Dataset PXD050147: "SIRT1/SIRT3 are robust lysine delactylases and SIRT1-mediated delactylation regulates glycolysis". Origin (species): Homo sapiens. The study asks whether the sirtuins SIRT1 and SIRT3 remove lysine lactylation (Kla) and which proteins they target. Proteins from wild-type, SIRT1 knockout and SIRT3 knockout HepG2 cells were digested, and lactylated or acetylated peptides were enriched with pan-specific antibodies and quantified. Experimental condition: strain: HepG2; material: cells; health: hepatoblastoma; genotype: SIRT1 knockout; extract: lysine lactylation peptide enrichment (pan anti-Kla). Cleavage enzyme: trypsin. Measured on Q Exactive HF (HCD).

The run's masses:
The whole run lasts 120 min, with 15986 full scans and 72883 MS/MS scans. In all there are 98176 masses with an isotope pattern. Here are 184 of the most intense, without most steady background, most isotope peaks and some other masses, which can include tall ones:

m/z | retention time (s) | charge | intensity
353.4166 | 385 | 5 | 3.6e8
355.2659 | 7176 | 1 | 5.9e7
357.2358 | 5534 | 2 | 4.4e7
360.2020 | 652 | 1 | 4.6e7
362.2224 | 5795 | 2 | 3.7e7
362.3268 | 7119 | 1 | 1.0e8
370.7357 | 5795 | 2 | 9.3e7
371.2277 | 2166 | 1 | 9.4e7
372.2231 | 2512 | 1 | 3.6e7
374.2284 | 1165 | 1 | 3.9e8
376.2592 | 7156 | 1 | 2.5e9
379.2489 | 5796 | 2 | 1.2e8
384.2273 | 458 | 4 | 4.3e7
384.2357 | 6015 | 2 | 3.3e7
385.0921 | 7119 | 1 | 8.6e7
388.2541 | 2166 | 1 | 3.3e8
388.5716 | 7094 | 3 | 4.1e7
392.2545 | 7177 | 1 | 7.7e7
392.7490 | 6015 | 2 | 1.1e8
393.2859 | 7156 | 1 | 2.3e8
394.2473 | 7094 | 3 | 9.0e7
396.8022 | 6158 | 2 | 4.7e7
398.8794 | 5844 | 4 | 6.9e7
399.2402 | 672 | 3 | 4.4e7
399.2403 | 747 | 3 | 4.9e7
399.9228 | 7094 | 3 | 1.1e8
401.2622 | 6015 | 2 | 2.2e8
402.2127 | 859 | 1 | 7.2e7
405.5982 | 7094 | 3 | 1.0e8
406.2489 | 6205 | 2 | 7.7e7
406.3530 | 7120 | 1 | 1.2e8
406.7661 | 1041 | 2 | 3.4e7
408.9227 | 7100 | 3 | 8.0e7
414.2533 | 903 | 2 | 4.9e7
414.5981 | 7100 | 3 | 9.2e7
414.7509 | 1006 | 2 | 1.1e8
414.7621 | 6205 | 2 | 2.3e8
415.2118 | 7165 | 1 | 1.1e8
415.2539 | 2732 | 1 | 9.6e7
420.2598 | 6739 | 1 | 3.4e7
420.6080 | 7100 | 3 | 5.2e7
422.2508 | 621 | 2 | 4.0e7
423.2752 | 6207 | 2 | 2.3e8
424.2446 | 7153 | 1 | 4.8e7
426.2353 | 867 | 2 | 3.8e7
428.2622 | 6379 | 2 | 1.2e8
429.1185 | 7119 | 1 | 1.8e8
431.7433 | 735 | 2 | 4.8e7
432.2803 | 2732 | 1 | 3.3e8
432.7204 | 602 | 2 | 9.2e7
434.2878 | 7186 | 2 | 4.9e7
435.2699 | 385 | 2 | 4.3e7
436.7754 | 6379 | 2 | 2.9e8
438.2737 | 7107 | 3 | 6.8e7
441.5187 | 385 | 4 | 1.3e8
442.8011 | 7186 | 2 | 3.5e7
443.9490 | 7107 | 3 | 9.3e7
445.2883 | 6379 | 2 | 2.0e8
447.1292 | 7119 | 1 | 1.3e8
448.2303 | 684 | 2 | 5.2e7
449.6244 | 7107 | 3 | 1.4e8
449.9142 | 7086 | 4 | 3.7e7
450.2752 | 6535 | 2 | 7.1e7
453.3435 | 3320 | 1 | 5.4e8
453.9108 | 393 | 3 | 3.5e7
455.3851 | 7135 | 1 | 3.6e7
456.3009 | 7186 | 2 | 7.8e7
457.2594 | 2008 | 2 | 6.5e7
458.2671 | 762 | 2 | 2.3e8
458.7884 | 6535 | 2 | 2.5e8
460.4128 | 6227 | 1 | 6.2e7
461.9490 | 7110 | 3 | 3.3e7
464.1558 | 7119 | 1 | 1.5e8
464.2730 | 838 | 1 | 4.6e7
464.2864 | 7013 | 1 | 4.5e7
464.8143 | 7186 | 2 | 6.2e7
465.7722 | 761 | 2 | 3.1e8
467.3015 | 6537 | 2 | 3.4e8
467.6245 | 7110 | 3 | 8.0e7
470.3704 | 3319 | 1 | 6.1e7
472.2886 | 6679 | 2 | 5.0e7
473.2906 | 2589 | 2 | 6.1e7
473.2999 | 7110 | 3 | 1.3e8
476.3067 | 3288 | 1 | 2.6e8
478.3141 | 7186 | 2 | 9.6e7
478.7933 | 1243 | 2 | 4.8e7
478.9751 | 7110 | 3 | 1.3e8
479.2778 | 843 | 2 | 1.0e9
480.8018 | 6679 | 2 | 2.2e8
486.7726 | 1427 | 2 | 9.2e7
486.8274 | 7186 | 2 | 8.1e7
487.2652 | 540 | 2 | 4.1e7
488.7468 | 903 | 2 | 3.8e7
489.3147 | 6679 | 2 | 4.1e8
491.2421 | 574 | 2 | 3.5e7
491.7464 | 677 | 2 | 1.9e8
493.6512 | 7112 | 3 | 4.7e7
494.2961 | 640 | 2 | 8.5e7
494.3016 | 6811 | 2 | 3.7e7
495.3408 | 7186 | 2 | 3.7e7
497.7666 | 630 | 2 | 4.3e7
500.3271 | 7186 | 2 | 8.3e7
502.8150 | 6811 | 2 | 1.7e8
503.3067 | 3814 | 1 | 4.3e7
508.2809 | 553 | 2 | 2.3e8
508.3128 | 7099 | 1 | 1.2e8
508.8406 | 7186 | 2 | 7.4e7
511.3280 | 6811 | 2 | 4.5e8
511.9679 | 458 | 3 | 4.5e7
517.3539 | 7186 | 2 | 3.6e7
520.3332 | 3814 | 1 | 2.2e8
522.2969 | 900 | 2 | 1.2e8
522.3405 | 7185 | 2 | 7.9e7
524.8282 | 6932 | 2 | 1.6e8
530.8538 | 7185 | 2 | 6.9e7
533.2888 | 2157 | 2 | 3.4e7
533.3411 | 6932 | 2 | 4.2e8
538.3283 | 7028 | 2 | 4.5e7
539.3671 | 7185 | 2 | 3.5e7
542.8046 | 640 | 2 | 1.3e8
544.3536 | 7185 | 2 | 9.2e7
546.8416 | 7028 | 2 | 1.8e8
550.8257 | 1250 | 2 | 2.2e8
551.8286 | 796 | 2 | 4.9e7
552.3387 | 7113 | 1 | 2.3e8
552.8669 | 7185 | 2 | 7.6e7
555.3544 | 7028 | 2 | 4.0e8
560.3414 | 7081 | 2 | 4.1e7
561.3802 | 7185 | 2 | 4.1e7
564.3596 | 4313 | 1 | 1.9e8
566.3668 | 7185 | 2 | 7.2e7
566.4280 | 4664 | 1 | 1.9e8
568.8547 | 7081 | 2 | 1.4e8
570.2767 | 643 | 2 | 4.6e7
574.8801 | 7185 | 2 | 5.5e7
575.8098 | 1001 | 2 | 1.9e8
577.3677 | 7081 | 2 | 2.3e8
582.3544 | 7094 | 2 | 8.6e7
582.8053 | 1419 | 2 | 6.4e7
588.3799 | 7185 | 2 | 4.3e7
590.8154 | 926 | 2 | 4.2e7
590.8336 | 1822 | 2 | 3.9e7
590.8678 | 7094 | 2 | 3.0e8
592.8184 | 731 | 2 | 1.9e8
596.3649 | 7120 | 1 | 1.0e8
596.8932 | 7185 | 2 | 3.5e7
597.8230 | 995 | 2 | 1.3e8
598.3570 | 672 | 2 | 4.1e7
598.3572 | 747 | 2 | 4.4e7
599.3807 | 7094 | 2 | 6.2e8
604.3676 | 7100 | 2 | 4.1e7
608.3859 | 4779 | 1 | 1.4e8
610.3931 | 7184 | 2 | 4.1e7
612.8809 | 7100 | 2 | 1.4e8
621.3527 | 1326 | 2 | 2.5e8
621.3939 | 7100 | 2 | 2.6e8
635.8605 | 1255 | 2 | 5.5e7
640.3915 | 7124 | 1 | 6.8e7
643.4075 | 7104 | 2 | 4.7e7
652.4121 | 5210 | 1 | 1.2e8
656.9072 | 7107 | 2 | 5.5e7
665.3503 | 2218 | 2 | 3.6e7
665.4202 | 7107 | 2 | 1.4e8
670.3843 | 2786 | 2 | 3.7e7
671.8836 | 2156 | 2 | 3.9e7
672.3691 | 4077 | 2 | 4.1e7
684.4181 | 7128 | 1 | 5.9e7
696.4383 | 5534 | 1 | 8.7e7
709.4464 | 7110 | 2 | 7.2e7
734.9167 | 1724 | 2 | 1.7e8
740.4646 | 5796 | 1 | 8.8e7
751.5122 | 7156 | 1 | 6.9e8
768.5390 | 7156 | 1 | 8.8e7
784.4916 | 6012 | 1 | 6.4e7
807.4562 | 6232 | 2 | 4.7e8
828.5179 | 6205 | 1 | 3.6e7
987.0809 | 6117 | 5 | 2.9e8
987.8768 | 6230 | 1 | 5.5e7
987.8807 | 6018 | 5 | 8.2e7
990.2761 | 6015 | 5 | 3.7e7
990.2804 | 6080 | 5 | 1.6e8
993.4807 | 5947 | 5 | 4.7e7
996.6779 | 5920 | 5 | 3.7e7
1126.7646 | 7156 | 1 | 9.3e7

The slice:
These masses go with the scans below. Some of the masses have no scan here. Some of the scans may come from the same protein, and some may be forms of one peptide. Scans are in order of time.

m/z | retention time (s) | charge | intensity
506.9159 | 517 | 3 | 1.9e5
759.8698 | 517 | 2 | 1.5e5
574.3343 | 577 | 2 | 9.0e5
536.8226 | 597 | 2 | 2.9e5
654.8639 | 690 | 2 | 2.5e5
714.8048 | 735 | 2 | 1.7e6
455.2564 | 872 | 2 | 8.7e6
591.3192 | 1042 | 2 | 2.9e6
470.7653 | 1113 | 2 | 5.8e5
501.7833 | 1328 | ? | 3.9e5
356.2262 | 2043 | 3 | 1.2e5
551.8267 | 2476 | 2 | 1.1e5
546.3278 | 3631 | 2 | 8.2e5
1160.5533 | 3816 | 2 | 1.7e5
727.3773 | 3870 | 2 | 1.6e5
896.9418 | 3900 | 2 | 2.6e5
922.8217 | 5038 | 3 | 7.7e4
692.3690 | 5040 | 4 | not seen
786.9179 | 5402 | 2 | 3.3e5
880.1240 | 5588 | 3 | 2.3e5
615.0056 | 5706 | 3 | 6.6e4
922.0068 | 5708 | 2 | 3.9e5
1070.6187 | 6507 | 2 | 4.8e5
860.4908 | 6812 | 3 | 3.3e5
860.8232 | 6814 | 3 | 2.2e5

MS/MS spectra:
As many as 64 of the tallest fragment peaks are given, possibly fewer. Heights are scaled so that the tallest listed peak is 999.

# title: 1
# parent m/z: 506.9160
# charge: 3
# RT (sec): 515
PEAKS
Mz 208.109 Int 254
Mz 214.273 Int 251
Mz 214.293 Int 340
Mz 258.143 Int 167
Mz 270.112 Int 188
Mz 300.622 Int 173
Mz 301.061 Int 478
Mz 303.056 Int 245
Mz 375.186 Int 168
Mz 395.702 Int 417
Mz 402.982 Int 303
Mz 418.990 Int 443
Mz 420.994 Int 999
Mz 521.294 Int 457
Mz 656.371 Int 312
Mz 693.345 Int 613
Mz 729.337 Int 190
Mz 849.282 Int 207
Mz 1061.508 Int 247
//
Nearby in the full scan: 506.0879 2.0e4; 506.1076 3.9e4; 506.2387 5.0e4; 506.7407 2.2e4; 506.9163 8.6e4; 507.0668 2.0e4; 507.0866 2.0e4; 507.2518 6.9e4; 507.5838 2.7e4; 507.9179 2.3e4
Identified fragments: 521.29 y4; 693.35 y6; 395.70 y7^2; 1061.51 y10; 729.34 b7; 375.19 SSK(lac) internal
Best candidate: VDDKPSSPGDSSK(lac)K (35%)
Source protein: Chromobox protein homolog 8 (CBX8, Q9HC52), if the peptide is right

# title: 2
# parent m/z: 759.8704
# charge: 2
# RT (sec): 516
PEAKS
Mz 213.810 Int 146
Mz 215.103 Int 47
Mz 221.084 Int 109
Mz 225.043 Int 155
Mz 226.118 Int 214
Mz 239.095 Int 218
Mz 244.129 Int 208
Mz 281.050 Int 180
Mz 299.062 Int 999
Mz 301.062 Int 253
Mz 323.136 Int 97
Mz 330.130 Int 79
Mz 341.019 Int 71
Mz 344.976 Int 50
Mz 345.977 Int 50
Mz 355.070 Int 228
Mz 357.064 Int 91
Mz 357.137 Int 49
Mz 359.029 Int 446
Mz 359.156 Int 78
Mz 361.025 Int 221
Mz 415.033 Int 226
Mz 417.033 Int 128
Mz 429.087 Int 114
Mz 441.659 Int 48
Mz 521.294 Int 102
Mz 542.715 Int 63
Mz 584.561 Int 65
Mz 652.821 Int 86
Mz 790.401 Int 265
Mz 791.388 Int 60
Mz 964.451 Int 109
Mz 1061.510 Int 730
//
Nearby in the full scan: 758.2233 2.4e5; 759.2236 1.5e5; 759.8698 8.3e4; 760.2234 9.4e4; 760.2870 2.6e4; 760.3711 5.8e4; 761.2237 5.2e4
Identified fragments: 521.29 y4; 790.40 y7; 1061.51 y10; 652.82 y12^2; 215.10 b2; 330.13 b3; 359.16 DDK internal
Best candidate: VDDKPSSPGDSSK(lac)K (35%)
Source protein: Chromobox protein homolog 8 (CBX8, Q9HC52), if the peptide is right

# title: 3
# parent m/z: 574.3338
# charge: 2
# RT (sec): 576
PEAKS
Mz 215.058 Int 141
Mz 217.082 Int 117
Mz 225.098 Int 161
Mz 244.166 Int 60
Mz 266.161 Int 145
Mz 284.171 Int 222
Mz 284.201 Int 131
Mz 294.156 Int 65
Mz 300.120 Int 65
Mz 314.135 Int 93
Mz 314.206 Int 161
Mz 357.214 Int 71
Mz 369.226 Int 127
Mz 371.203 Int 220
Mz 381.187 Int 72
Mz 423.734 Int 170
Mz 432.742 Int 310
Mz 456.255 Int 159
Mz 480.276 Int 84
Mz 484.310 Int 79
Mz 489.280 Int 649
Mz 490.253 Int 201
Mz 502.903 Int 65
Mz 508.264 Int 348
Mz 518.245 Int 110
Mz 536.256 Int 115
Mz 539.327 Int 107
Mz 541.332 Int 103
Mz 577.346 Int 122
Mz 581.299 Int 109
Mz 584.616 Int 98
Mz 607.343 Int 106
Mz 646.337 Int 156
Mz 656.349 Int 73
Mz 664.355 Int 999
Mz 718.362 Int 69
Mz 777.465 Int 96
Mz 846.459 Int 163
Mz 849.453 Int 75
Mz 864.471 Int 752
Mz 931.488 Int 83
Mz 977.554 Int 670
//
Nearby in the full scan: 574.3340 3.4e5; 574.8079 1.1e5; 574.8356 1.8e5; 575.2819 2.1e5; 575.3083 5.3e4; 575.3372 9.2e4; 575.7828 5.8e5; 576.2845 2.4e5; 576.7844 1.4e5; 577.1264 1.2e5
Identified fragments: 284.17 y2; 371.20 y3; 508.26 y4; 607.34 y5; 664.36 y6; 864.47 y7; 432.74 y7^2; 977.55 y8; 489.28 y8^2; 284.20 b3; 484.31 b4; 541.33 b5; 777.47 b7; 266.16 y2-H2O; 490.25 y4-H2O; 646.34 y6-H2O; 846.46 y7-H2O; 423.73 y7-H2O^2; 480.28 y8-H2O^2; 225.10 HS internal; 294.16 GVH internal; 314.21 LK(lac) internal; 357.21 K(lac)GV internal; 381.19 GVHS internal
Best candidate: AVLK(lac)GVHSHK (75%)
Source protein: Large ribosomal subunit protein uL23 (RPL23A, P62750), if the peptide is right

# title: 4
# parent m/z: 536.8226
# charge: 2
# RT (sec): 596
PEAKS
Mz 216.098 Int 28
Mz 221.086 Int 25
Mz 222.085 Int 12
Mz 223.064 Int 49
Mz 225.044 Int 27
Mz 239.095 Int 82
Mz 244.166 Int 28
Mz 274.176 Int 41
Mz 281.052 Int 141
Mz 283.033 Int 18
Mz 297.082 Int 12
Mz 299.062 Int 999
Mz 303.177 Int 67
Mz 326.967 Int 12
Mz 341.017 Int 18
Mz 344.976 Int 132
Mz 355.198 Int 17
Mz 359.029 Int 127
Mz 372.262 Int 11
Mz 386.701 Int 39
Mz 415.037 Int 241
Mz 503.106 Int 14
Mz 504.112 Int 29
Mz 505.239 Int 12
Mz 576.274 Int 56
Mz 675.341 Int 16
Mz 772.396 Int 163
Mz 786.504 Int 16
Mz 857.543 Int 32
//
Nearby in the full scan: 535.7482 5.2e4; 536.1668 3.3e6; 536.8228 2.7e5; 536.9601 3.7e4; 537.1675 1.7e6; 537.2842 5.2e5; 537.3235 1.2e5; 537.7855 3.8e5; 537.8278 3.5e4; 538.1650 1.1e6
Identified fragments: 244.17 y2; 372.26 y3; 786.50 y6; 857.54 y7; 216.10 b2
Best candidate: SQATK(lac)LKPK (35%)
Source protein: Arf-GAP with SH3 domain, ANK repeat and PH domain-containing protein 2 (ASAP2, O43150), if the peptide is right

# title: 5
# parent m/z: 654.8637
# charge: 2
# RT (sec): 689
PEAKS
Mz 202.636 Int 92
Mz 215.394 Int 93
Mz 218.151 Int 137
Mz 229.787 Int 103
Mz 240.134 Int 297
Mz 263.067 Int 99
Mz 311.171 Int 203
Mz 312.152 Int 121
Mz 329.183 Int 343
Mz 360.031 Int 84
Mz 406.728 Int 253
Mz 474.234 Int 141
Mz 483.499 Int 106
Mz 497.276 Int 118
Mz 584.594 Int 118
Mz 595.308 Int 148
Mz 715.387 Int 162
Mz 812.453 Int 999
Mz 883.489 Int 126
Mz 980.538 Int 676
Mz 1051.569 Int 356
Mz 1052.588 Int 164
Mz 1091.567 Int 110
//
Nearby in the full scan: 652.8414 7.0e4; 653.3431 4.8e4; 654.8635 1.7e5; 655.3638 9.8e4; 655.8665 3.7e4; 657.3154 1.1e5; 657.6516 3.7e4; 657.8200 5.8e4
Identified fragments: 218.15 y2; 715.39 y6; 812.45 y7; 406.73 y7^2; 883.49 y8; 980.54 y9; 1051.57 y10; 329.18 b3; 497.28 b5; 1091.57 b10; 240.13 b2-H2O; 311.17 b3-H2O; 312.15 b3-NH3; 595.31 PPK(lac)AE internal
Best candidate: KEAPAPPK(lac)AEAK (70%)
Source protein: Large ribosomal subunit protein uL23 (RPL23A, P62750), if the peptide is right

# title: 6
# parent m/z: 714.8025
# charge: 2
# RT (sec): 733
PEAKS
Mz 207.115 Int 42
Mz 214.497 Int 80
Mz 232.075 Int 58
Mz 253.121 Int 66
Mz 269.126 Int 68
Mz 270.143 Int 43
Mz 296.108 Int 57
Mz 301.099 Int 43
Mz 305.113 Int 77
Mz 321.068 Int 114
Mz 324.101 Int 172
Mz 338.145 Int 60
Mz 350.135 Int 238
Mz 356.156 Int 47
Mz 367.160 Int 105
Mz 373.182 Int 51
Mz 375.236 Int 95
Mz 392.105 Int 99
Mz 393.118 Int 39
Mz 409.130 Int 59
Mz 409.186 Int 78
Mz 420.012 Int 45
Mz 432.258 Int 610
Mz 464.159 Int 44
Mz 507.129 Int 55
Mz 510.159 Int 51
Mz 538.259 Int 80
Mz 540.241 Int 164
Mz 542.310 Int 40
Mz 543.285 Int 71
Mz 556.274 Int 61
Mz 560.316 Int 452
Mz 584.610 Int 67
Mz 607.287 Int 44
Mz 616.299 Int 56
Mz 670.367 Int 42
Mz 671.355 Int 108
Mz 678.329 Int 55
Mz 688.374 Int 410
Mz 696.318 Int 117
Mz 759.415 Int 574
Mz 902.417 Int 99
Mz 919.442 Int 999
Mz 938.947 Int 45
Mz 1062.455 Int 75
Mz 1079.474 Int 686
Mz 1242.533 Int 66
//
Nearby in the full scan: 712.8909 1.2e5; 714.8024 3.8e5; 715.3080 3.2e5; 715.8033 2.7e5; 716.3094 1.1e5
Identified fragments: 375.24 y2; 432.26 y3; 560.32 y4; 688.37 y5; 759.42 y6; 919.44 y7; 1079.47 y8; 540.24 y8^2; 1242.53 y9; 350.14 b3; 543.29 y4-NH3; 671.36 y5-NH3; 902.42 y7-NH3; 1062.46 y8-NH3; 232.08 C(cam)A internal; 296.11 YC(cam)-CO internal; 321.07 C(cam)C(cam) internal; 324.10 YC(cam) internal; 392.11 C(cam)C(cam)A internal
Best candidate: DAYC(cam)C(cam)AQQGK(lac)R (90%)
Source protein: DNA polymerase epsilon subunit 4 (POLE4, Q9NR33)

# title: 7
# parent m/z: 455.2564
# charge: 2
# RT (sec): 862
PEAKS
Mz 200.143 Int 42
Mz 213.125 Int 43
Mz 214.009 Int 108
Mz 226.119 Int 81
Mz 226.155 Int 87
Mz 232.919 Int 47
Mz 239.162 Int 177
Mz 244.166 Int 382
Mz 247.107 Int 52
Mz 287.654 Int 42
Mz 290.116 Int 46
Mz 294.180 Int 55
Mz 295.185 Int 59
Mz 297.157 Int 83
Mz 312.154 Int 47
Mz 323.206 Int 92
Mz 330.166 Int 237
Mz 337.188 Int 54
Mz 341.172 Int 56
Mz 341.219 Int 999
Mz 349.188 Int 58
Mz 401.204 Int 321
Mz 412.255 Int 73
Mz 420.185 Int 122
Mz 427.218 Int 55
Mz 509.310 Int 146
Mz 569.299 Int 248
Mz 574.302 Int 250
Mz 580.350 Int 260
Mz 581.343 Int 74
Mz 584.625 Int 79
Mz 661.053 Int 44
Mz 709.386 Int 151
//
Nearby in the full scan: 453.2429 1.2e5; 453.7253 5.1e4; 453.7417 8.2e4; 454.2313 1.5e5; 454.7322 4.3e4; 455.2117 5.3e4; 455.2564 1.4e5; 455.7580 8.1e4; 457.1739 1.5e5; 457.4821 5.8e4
Identified fragments: 244.17 y2; 341.22 y3; 412.26 y4; 509.31 y5; 580.35 y6; 709.39 y7; 330.17 b2; 401.20 b3; 569.30 b5; 226.16 y2-H2O; 323.21 y3-H2O; 312.15 b2-H2O; 337.19 APAP internal
Best candidate: K(lac)EAPAPPK (75%)
Source protein: Large ribosomal subunit protein uL23 (RPL23A, P62750), if the peptide is right

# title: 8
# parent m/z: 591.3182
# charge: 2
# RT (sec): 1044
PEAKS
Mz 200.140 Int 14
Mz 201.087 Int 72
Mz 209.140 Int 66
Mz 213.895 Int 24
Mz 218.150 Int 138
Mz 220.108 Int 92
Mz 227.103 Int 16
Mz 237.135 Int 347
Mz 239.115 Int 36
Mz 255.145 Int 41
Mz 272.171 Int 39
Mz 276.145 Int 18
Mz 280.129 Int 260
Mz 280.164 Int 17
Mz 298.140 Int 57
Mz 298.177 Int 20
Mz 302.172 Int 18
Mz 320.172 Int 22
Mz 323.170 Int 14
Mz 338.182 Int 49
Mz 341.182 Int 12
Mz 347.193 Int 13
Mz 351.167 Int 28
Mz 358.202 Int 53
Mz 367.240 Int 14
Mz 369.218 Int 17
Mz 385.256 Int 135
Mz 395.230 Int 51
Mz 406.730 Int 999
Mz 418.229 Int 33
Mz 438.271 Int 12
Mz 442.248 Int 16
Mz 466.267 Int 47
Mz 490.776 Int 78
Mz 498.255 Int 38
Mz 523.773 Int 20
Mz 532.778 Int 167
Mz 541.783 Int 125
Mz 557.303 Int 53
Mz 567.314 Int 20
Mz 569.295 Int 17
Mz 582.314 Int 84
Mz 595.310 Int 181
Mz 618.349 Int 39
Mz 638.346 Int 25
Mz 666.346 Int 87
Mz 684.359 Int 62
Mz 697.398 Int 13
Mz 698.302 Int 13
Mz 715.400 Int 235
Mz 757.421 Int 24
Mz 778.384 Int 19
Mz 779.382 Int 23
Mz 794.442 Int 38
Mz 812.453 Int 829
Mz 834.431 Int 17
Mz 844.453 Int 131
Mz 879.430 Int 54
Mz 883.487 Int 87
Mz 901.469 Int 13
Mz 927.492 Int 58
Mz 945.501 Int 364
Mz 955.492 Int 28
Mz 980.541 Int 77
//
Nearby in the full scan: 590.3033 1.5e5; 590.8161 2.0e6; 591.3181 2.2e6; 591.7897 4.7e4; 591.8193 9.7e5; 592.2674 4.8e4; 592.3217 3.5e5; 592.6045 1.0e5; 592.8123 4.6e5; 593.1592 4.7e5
Identified fragments: 218.15 y2; 347.19 y3; 418.23 y4; 618.35 y5; 715.40 y6; 358.20 y6^2; 812.45 y7; 406.73 y7^2; 883.49 y8; 442.25 y8^2; 980.54 y9; 490.78 y9^2; 201.09 b2; 298.14 b3; 834.43 b8; 200.14 y2-H2O; 794.44 y7-H2O; 280.13 b3-H2O; 351.17 b4-H2O; 298.18 PK(lac) internal; 395.23 PPK(lac) internal; 466.27 APPK(lac) internal; 498.26 PK(lac)AE internal; 569.30 PK(lac)AEA internal; 595.31 PPK(lac)AE internal; 666.35 PPK(lac)AEA internal
Best candidate: EAPAPPK(lac)AEAK as its M+1 isotope (90%)
Source protein: Large ribosomal subunit protein uL23 (RPL23A, P62750)

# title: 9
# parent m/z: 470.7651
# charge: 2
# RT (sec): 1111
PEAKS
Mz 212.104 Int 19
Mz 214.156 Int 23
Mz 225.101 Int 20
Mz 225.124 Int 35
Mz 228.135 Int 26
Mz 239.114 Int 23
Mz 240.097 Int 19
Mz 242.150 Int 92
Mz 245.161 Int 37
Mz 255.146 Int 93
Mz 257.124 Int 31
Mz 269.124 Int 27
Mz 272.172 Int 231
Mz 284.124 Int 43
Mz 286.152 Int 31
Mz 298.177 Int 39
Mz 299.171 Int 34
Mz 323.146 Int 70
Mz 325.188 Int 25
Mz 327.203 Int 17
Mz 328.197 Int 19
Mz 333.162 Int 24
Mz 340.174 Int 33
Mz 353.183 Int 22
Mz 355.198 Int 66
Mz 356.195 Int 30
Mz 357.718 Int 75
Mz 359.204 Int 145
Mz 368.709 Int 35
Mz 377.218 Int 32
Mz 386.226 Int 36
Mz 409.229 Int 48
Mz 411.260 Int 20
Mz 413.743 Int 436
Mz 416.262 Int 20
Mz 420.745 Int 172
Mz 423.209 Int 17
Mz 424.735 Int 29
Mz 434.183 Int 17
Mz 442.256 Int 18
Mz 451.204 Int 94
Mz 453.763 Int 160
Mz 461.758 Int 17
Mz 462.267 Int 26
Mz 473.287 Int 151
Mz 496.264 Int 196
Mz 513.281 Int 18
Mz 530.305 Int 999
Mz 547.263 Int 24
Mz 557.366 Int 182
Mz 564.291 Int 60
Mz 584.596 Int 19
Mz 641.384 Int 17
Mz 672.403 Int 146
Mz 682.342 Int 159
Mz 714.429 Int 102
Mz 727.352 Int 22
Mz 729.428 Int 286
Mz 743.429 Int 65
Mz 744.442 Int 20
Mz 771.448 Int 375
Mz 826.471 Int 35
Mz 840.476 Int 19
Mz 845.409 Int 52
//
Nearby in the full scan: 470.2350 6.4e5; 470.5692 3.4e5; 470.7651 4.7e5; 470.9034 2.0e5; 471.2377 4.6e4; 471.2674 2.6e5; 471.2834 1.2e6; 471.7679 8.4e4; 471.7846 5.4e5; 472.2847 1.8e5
Identified fragments: 272.17 y2; 359.20 y3; 672.40 y5; 729.43 y6; 826.47 y7; 413.74 y7^2; 442.26 y8^2; 212.10 b3; 269.12 b4; 255.15 y2-NH3; 228.14 y4-NH3^2; 328.20 y5-NH3^2; 461.76 prec-H2O^2; 298.18 LSP internal; 355.20 PGK(lac) internal
Best candidate: GGPGK(lac)LSPR (75%)
Source protein: TP53-binding protein 1 (TP53BP1, Q12888), if the peptide is right

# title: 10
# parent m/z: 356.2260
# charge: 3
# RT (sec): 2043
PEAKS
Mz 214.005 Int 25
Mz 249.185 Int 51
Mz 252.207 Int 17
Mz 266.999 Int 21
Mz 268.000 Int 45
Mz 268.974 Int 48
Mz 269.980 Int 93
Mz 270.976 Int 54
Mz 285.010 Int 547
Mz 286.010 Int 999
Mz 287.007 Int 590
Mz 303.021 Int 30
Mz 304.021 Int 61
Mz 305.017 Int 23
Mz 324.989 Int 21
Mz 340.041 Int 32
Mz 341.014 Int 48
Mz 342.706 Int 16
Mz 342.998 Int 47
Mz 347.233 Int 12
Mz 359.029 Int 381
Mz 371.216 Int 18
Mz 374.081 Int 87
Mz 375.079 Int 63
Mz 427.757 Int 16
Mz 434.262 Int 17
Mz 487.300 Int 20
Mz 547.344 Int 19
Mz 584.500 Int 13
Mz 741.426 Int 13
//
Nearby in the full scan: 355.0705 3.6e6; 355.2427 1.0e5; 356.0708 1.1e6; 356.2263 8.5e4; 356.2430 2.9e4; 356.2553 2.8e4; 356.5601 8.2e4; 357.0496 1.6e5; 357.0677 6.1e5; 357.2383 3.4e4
Identified fragments: 347.23 y2; 434.26 y3; 547.34 y4; 342.71 y5^2; 741.43 y6; 371.22 y6^2; 427.76 y7^2
Best candidate: VLIGHISK(lac)K (40%)
Source protein: General transcription factor 3C polypeptide 4 (GTF3C4, Q9UKN8), if the peptide is right

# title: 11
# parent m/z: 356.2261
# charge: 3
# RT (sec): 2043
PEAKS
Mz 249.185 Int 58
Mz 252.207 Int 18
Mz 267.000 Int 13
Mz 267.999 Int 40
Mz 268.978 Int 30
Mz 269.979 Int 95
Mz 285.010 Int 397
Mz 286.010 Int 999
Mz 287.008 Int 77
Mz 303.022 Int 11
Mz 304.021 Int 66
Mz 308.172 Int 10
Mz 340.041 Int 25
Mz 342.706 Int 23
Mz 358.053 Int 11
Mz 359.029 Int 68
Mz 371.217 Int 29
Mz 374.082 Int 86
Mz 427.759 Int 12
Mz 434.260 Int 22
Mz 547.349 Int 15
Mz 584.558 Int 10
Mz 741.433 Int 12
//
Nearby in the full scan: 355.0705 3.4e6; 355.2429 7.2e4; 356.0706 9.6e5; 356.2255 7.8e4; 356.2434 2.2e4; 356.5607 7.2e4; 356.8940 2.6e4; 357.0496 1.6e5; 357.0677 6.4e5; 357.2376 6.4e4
Identified fragments: 434.26 y3; 547.35 y4; 342.71 y5^2; 741.43 y6; 371.22 y6^2; 427.76 y7^2
Best candidate: VLIGHISK(lac)K (35%)
Source protein: General transcription factor 3C polypeptide 4 (GTF3C4, Q9UKN8), if the peptide is right

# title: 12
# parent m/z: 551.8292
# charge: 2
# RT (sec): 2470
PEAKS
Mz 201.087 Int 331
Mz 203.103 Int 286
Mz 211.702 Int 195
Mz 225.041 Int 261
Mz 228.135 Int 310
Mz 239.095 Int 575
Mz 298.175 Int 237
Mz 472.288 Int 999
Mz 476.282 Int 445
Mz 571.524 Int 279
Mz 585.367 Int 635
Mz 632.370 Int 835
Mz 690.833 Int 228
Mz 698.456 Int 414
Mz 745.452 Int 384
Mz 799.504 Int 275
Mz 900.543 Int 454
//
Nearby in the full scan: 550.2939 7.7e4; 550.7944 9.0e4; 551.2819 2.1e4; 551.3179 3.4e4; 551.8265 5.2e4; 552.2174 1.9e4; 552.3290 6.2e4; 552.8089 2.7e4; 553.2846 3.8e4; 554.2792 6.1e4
Identified fragments: 472.29 y3; 585.37 y4; 698.46 y5; 799.50 y6; 203.10 b2; 298.18 PK(lac) internal
Best candidate: TTTTIIPK(lac)R (90%)
Source protein: RNA exonuclease 1 homolog (REXO1, Q8N1G1)

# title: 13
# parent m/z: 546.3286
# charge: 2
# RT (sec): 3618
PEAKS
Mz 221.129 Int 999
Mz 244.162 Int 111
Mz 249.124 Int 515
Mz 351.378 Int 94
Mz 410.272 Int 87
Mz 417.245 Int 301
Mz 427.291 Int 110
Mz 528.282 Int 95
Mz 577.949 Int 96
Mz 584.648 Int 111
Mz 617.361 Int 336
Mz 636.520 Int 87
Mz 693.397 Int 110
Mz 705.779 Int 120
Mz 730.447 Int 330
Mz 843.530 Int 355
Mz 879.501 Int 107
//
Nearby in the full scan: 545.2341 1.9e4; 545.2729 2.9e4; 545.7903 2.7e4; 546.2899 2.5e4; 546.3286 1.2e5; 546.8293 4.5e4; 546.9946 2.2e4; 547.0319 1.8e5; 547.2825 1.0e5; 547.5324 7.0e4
Identified fragments: 417.25 y4; 617.36 y5; 730.45 y6; 843.53 y7; 249.12 b2; 221.13 a2; 427.29 LLK(lac) internal
Best candidate: TFLLK(lac)AQAK (90%)
Source protein: Chromobox protein homolog 8 (CBX8, Q9HC52)

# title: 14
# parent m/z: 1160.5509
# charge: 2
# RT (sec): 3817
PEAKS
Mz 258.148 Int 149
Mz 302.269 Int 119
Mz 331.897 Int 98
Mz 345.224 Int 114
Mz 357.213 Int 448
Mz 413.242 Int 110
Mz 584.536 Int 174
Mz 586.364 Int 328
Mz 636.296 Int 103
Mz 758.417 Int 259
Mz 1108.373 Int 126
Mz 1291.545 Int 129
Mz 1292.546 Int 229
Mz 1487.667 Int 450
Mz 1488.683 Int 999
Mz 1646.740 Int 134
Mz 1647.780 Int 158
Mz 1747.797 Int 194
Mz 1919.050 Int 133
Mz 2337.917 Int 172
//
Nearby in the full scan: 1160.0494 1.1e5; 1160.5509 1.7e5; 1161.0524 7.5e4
Identified fragments: 345.22 y3; 586.36 y6; 758.42 y8; 1291.55 y12; 1487.67 y14; 258.15 b2; 357.21 b3; 1292.55 y12 iso1
Best candidate: K(lac)GVSQTGTPVC(cam)EEDGDAGLGIR as its M+2 isotope (35%); or K(lac)GVSQ(deam)TGTPVC(cam)EEDGDAGLGIR as its M+1 isotope (5%)
The 1 Da shift has two readings: isotope or deamidation.
Source protein: TP53-binding protein 1 (TP53BP1, Q12888), if the peptide is right

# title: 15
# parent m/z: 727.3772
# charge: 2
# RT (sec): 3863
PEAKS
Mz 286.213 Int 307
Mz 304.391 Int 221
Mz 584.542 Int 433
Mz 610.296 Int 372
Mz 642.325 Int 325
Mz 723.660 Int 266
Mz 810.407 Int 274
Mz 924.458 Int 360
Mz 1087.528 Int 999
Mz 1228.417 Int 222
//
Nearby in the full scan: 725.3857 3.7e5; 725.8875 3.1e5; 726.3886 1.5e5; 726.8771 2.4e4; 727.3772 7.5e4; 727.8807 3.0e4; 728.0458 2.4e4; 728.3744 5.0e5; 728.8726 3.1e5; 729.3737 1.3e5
Identified fragments: 610.30 y5; 810.41 y6; 924.46 y7; 1087.53 y8; 642.33 y10^2
Best candidate: GLPVYNK(lac)SNFSR (40%)
Source protein: DET1- and DDB1-associated protein 1 (DDA1, Q9BW61), if the peptide is right

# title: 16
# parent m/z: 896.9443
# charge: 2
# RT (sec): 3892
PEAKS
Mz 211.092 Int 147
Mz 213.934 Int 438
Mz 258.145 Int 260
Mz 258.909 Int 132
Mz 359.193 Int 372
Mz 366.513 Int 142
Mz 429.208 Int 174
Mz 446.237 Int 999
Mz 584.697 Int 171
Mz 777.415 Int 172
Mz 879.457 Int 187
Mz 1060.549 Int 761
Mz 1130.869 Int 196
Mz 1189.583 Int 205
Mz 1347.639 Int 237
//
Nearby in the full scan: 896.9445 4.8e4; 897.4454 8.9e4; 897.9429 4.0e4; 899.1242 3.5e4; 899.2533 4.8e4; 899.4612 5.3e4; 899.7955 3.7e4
Identified fragments: 446.24 y4; 1060.55 y10; 1189.58 y11; 258.15 b2; 359.19 b3; 1347.64 b13; 429.21 y4-NH3
Best candidate: GK(lac)TSGTEPADFALPSSR (40%)
Source protein: TP53-binding protein 1 (TP53BP1, Q12888), if the peptide is right

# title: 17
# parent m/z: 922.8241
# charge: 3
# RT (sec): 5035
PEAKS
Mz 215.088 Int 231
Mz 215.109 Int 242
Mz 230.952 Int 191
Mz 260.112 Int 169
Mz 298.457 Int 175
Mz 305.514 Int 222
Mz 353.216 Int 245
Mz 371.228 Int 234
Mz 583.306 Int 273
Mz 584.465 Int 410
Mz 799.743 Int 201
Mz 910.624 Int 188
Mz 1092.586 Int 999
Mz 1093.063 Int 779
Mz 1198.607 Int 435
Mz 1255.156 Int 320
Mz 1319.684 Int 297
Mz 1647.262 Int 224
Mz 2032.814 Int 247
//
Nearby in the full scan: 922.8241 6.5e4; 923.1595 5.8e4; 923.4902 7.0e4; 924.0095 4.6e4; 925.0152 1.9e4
Identified fragments: none made
Best candidate: none found

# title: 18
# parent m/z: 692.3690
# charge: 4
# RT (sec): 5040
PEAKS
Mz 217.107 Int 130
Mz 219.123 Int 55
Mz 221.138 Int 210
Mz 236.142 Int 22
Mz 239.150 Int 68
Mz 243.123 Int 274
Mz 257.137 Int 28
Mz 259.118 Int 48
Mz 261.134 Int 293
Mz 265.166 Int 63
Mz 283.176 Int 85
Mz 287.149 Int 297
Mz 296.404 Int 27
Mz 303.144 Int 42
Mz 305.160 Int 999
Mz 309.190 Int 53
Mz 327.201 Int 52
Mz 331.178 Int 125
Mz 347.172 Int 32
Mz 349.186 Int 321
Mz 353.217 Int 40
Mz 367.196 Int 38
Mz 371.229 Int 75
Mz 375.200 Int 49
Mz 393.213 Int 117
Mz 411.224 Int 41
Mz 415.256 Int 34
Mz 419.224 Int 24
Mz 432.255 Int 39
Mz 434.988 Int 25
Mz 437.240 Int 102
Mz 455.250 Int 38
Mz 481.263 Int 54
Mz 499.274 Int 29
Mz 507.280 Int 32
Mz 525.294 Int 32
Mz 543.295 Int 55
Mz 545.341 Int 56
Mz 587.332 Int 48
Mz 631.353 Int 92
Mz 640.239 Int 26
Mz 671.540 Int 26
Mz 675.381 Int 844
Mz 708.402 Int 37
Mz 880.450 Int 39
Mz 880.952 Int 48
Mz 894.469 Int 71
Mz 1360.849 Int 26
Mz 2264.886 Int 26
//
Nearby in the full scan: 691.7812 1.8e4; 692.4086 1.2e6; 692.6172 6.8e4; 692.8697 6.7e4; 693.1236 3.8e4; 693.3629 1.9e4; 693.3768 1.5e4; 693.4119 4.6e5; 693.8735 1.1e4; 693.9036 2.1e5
Identified fragments: 432.26 y3; 545.34 y4; 708.40 y5; 419.22 y6^2; 894.47 y7; 371.23 b3; 631.35 b11^2; 880.45 b17^2; 353.22 b3-H2O; 375.20 b7-H2O^2; 880.95 b17^2 iso1
Best candidate: KELPDPSQRPLGEPSAGLGEYLK(lac)GR (35%)
Source protein: Chromobox protein homolog 8 (CBX8, Q9HC52), if the peptide is right

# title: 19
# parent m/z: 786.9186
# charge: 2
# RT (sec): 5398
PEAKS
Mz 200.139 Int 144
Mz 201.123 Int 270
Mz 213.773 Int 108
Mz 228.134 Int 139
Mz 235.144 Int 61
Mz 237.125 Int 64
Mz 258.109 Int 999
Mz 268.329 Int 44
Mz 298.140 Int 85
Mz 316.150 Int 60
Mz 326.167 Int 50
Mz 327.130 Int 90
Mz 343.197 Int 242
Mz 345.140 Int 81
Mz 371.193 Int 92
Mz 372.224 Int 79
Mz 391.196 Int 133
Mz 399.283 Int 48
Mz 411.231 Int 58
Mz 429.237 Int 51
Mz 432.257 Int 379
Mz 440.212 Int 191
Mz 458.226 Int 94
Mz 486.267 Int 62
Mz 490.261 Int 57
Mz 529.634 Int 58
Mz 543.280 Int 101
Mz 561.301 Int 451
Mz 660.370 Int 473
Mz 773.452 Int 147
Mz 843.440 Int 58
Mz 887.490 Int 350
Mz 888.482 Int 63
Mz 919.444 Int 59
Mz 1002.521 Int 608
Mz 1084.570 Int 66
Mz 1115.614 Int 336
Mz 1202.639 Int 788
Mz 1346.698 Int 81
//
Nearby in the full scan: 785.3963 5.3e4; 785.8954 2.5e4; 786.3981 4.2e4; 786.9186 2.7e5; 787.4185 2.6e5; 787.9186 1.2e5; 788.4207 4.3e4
Identified fragments: 432.26 y3; 561.30 y4; 660.37 y5; 773.45 y6; 887.49 y7; 1002.52 y8; 1115.61 y9; 1202.64 y10; 258.11 b3; 371.19 b4; 458.23 b5; 440.21 b5-H2O; 343.20 a4; 200.14 NL-CO internal; 201.12 IS internal; 228.13 NL internal; 298.14 DIS-H2O internal; 316.15 DIS internal; 429.24 DISL internal
Best candidate: AADISLDNLVEGK(lac)R (75%)
Source protein: TP53-binding protein 1 (TP53BP1, Q12888), if the peptide is right

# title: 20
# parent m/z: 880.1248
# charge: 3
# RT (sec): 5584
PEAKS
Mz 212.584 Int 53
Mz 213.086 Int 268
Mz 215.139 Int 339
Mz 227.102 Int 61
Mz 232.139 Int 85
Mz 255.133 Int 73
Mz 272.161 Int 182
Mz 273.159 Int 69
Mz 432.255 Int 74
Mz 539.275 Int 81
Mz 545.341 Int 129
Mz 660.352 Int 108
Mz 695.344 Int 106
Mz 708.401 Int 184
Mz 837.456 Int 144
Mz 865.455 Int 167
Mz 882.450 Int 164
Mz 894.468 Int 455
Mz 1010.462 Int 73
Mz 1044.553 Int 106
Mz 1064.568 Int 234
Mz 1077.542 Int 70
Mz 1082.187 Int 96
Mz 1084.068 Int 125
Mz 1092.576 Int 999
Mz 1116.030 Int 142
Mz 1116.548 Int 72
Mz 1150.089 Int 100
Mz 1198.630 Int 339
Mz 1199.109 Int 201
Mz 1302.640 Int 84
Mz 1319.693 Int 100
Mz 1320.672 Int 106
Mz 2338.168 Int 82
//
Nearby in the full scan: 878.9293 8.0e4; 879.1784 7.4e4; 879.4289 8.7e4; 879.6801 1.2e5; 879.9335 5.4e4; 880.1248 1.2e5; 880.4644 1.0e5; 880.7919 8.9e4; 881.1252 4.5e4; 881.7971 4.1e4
Identified fragments: 232.14 y2; 432.26 y3; 545.34 y4; 708.40 y5; 837.46 y6; 894.47 y7; 1064.57 y9; 1319.69 y12; 660.35 y12^2; 1092.58 y20^2; 1150.09 y21^2; 1198.63 y22^2; 1084.07 y20-NH3^2; 1116.55 b10-NH3; 1302.64 b12-NH3; 215.14 a2; 213.09 PD internal; 227.10 EP internal
Best candidate: ELPDPSQRPLGEPSAGLGEYLK(lac)GR (40%)
Source protein: Chromobox protein homolog 8 (CBX8, Q9HC52), if the peptide is right

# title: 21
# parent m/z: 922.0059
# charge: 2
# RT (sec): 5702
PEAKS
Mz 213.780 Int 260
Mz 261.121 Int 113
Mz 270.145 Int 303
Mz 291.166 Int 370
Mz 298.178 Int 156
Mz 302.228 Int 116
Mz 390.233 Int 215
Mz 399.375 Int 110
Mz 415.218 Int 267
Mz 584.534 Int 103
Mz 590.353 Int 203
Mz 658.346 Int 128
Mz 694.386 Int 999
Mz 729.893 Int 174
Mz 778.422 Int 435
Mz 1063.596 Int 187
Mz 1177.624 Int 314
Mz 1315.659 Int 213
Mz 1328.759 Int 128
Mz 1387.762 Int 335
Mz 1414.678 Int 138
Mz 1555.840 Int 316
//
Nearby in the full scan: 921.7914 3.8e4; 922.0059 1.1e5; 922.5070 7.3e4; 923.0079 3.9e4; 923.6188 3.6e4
Identified fragments: 291.17 y3; 390.23 y4; 590.35 y5; 1063.60 y9; 1177.62 y10; 1387.76 y12; 694.39 y12^2; 729.89 y13^2; 1555.84 y14; 778.42 y14^2; 270.15 b3-H2O
Best candidate: TSVPAPLNSC(cam)LLK(lac)VGSK (90%)
Source protein: General transcription factor 3C polypeptide 4 (GTF3C4, Q9UKN8)

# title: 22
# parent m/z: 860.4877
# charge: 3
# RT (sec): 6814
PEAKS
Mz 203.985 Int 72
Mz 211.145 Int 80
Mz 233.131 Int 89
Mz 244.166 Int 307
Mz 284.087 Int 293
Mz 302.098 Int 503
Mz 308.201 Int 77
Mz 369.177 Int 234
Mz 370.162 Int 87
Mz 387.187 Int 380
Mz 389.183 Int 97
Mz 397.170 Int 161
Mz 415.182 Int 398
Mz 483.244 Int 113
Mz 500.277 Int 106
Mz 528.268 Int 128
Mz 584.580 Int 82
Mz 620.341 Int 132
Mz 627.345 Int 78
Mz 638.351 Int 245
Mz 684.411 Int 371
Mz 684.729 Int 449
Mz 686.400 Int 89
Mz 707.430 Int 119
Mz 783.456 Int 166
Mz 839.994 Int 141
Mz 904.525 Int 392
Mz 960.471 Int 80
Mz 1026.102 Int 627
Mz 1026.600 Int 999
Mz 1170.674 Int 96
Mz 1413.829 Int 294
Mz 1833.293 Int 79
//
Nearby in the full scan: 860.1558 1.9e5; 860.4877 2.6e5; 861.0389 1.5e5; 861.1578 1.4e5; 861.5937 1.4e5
Identified fragments: 244.17 y2; 686.40 y5; 1413.83 y12; 707.43 y12^2; 1026.10 y19^2; 302.10 b3; 415.18 b4; 528.27 b5; 284.09 b3-H2O; 397.17 b4-H2O; 387.19 a4; 1026.60 y19^2 iso1
Best candidate: EGDIIPPLTGATPPLIGHLK(lac)LEPK as its M+1 isotope (40%)
Source protein: TP53-binding protein 1 (TP53BP1, Q12888), if the peptide is right

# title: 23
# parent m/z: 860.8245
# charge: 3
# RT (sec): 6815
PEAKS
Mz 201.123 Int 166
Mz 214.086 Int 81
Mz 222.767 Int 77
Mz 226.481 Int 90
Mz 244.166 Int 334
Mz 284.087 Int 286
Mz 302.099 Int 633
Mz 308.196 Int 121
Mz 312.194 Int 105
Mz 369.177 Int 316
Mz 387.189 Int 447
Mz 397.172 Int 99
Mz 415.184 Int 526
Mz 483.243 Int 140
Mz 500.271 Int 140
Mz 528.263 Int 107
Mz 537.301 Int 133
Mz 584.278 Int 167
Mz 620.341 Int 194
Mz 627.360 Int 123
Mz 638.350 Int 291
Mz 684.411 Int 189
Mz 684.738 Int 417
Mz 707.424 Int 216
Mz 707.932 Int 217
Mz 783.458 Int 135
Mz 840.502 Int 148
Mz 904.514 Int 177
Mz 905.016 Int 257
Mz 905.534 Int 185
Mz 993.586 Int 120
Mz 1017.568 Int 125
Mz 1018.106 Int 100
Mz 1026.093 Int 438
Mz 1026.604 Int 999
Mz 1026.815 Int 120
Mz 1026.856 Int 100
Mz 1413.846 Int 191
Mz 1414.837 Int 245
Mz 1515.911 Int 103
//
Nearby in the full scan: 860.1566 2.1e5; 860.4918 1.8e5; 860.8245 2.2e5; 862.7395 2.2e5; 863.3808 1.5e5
Identified fragments: 244.17 y2; 993.59 y8; 1413.85 y12; 707.42 y12^2; 1026.09 y19^2; 302.10 b3; 415.18 b4; 528.26 b5; 1017.57 y19-NH3^2; 284.09 b3-H2O; 397.17 b4-H2O; 387.19 a4; 500.27 a5; 308.20 IPP internal; 312.19 PLT internal; 537.30 PPLTGA internal; 707.93 y12^2 iso1; 1026.60 y19^2 iso1
Best candidate: EGDIIPPLTGATPPLIGHLK(lac)LEPK as its M+2 isotope (40%)
Source protein: TP53-binding protein 1 (TP53BP1, Q12888), if the peptide is right

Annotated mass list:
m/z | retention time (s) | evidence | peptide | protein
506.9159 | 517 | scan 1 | VDDKPSSPGDSSK(lac)K (only a guess) | CBX8, if the peptide is right
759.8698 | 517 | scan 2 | VDDKPSSPGDSSK(lac)K (only a guess) | CBX8, if the peptide is right
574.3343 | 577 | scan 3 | AVLK(lac)GVHSHK (uncertain) | RPL23A, if the peptide is right
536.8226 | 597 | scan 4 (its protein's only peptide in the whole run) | SQATK(lac)LKPK (only a guess) | ASAP2, if the peptide is right (rests on one peptide)
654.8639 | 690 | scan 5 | KEAPAPPK(lac)AEAK (uncertain) | RPL23A, if the peptide is right
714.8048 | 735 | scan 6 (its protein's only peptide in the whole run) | DAYC(cam)C(cam)AQQGK(lac)R | POLE4 (rests on one peptide)
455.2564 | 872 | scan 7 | K(lac)EAPAPPK (uncertain) | RPL23A, if the peptide is right
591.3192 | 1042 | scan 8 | EAPAPPK(lac)AEAK as its M+1 isotope | RPL23A
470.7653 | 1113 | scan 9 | GGPGK(lac)LSPR (uncertain) | TP53BP1, if the peptide is right
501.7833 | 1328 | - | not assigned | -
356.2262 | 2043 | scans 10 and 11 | VLIGHISK(lac)K (only a guess) | GTF3C4, if the peptide is right
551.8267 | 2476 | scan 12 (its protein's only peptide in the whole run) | TTTTIIPK(lac)R | REXO1 (rests on one peptide)
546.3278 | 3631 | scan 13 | TFLLK(lac)AQAK | CBX8
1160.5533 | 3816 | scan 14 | K(lac)GVSQTGTPVC(cam)EEDGDAGLGIR as its M+2 isotope (only a guess) | TP53BP1, if the peptide is right
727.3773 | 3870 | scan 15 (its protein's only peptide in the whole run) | GLPVYNK(lac)SNFSR (only a guess) | DDA1, if the peptide is right (rests on one peptide)
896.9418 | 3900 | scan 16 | GK(lac)TSGTEPADFALPSSR (only a guess) | TP53BP1, if the peptide is right
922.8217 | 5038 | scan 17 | not assigned | -
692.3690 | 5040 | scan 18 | KELPDPSQRPLGEPSAGLGEYLK(lac)GR (only a guess) | CBX8, if the peptide is right
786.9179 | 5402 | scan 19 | AADISLDNLVEGK(lac)R (uncertain) | TP53BP1, if the peptide is right
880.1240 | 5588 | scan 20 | ELPDPSQRPLGEPSAGLGEYLK(lac)GR (only a guess) | CBX8, if the peptide is right
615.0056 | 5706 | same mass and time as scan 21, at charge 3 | TSVPAPLNSC(cam)LLK(lac)VGSK | GTF3C4
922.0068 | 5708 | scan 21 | TSVPAPLNSC(cam)LLK(lac)VGSK | GTF3C4
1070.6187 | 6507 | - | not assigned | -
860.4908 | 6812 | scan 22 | EGDIIPPLTGATPPLIGHLK(lac)LEPK as its M+1 isotope (only a guess) | TP53BP1, if the peptide is right
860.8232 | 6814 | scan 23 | EGDIIPPLTGATPPLIGHLK(lac)LEPK as its M+2 isotope (only a guess) | TP53BP1, if the peptide is right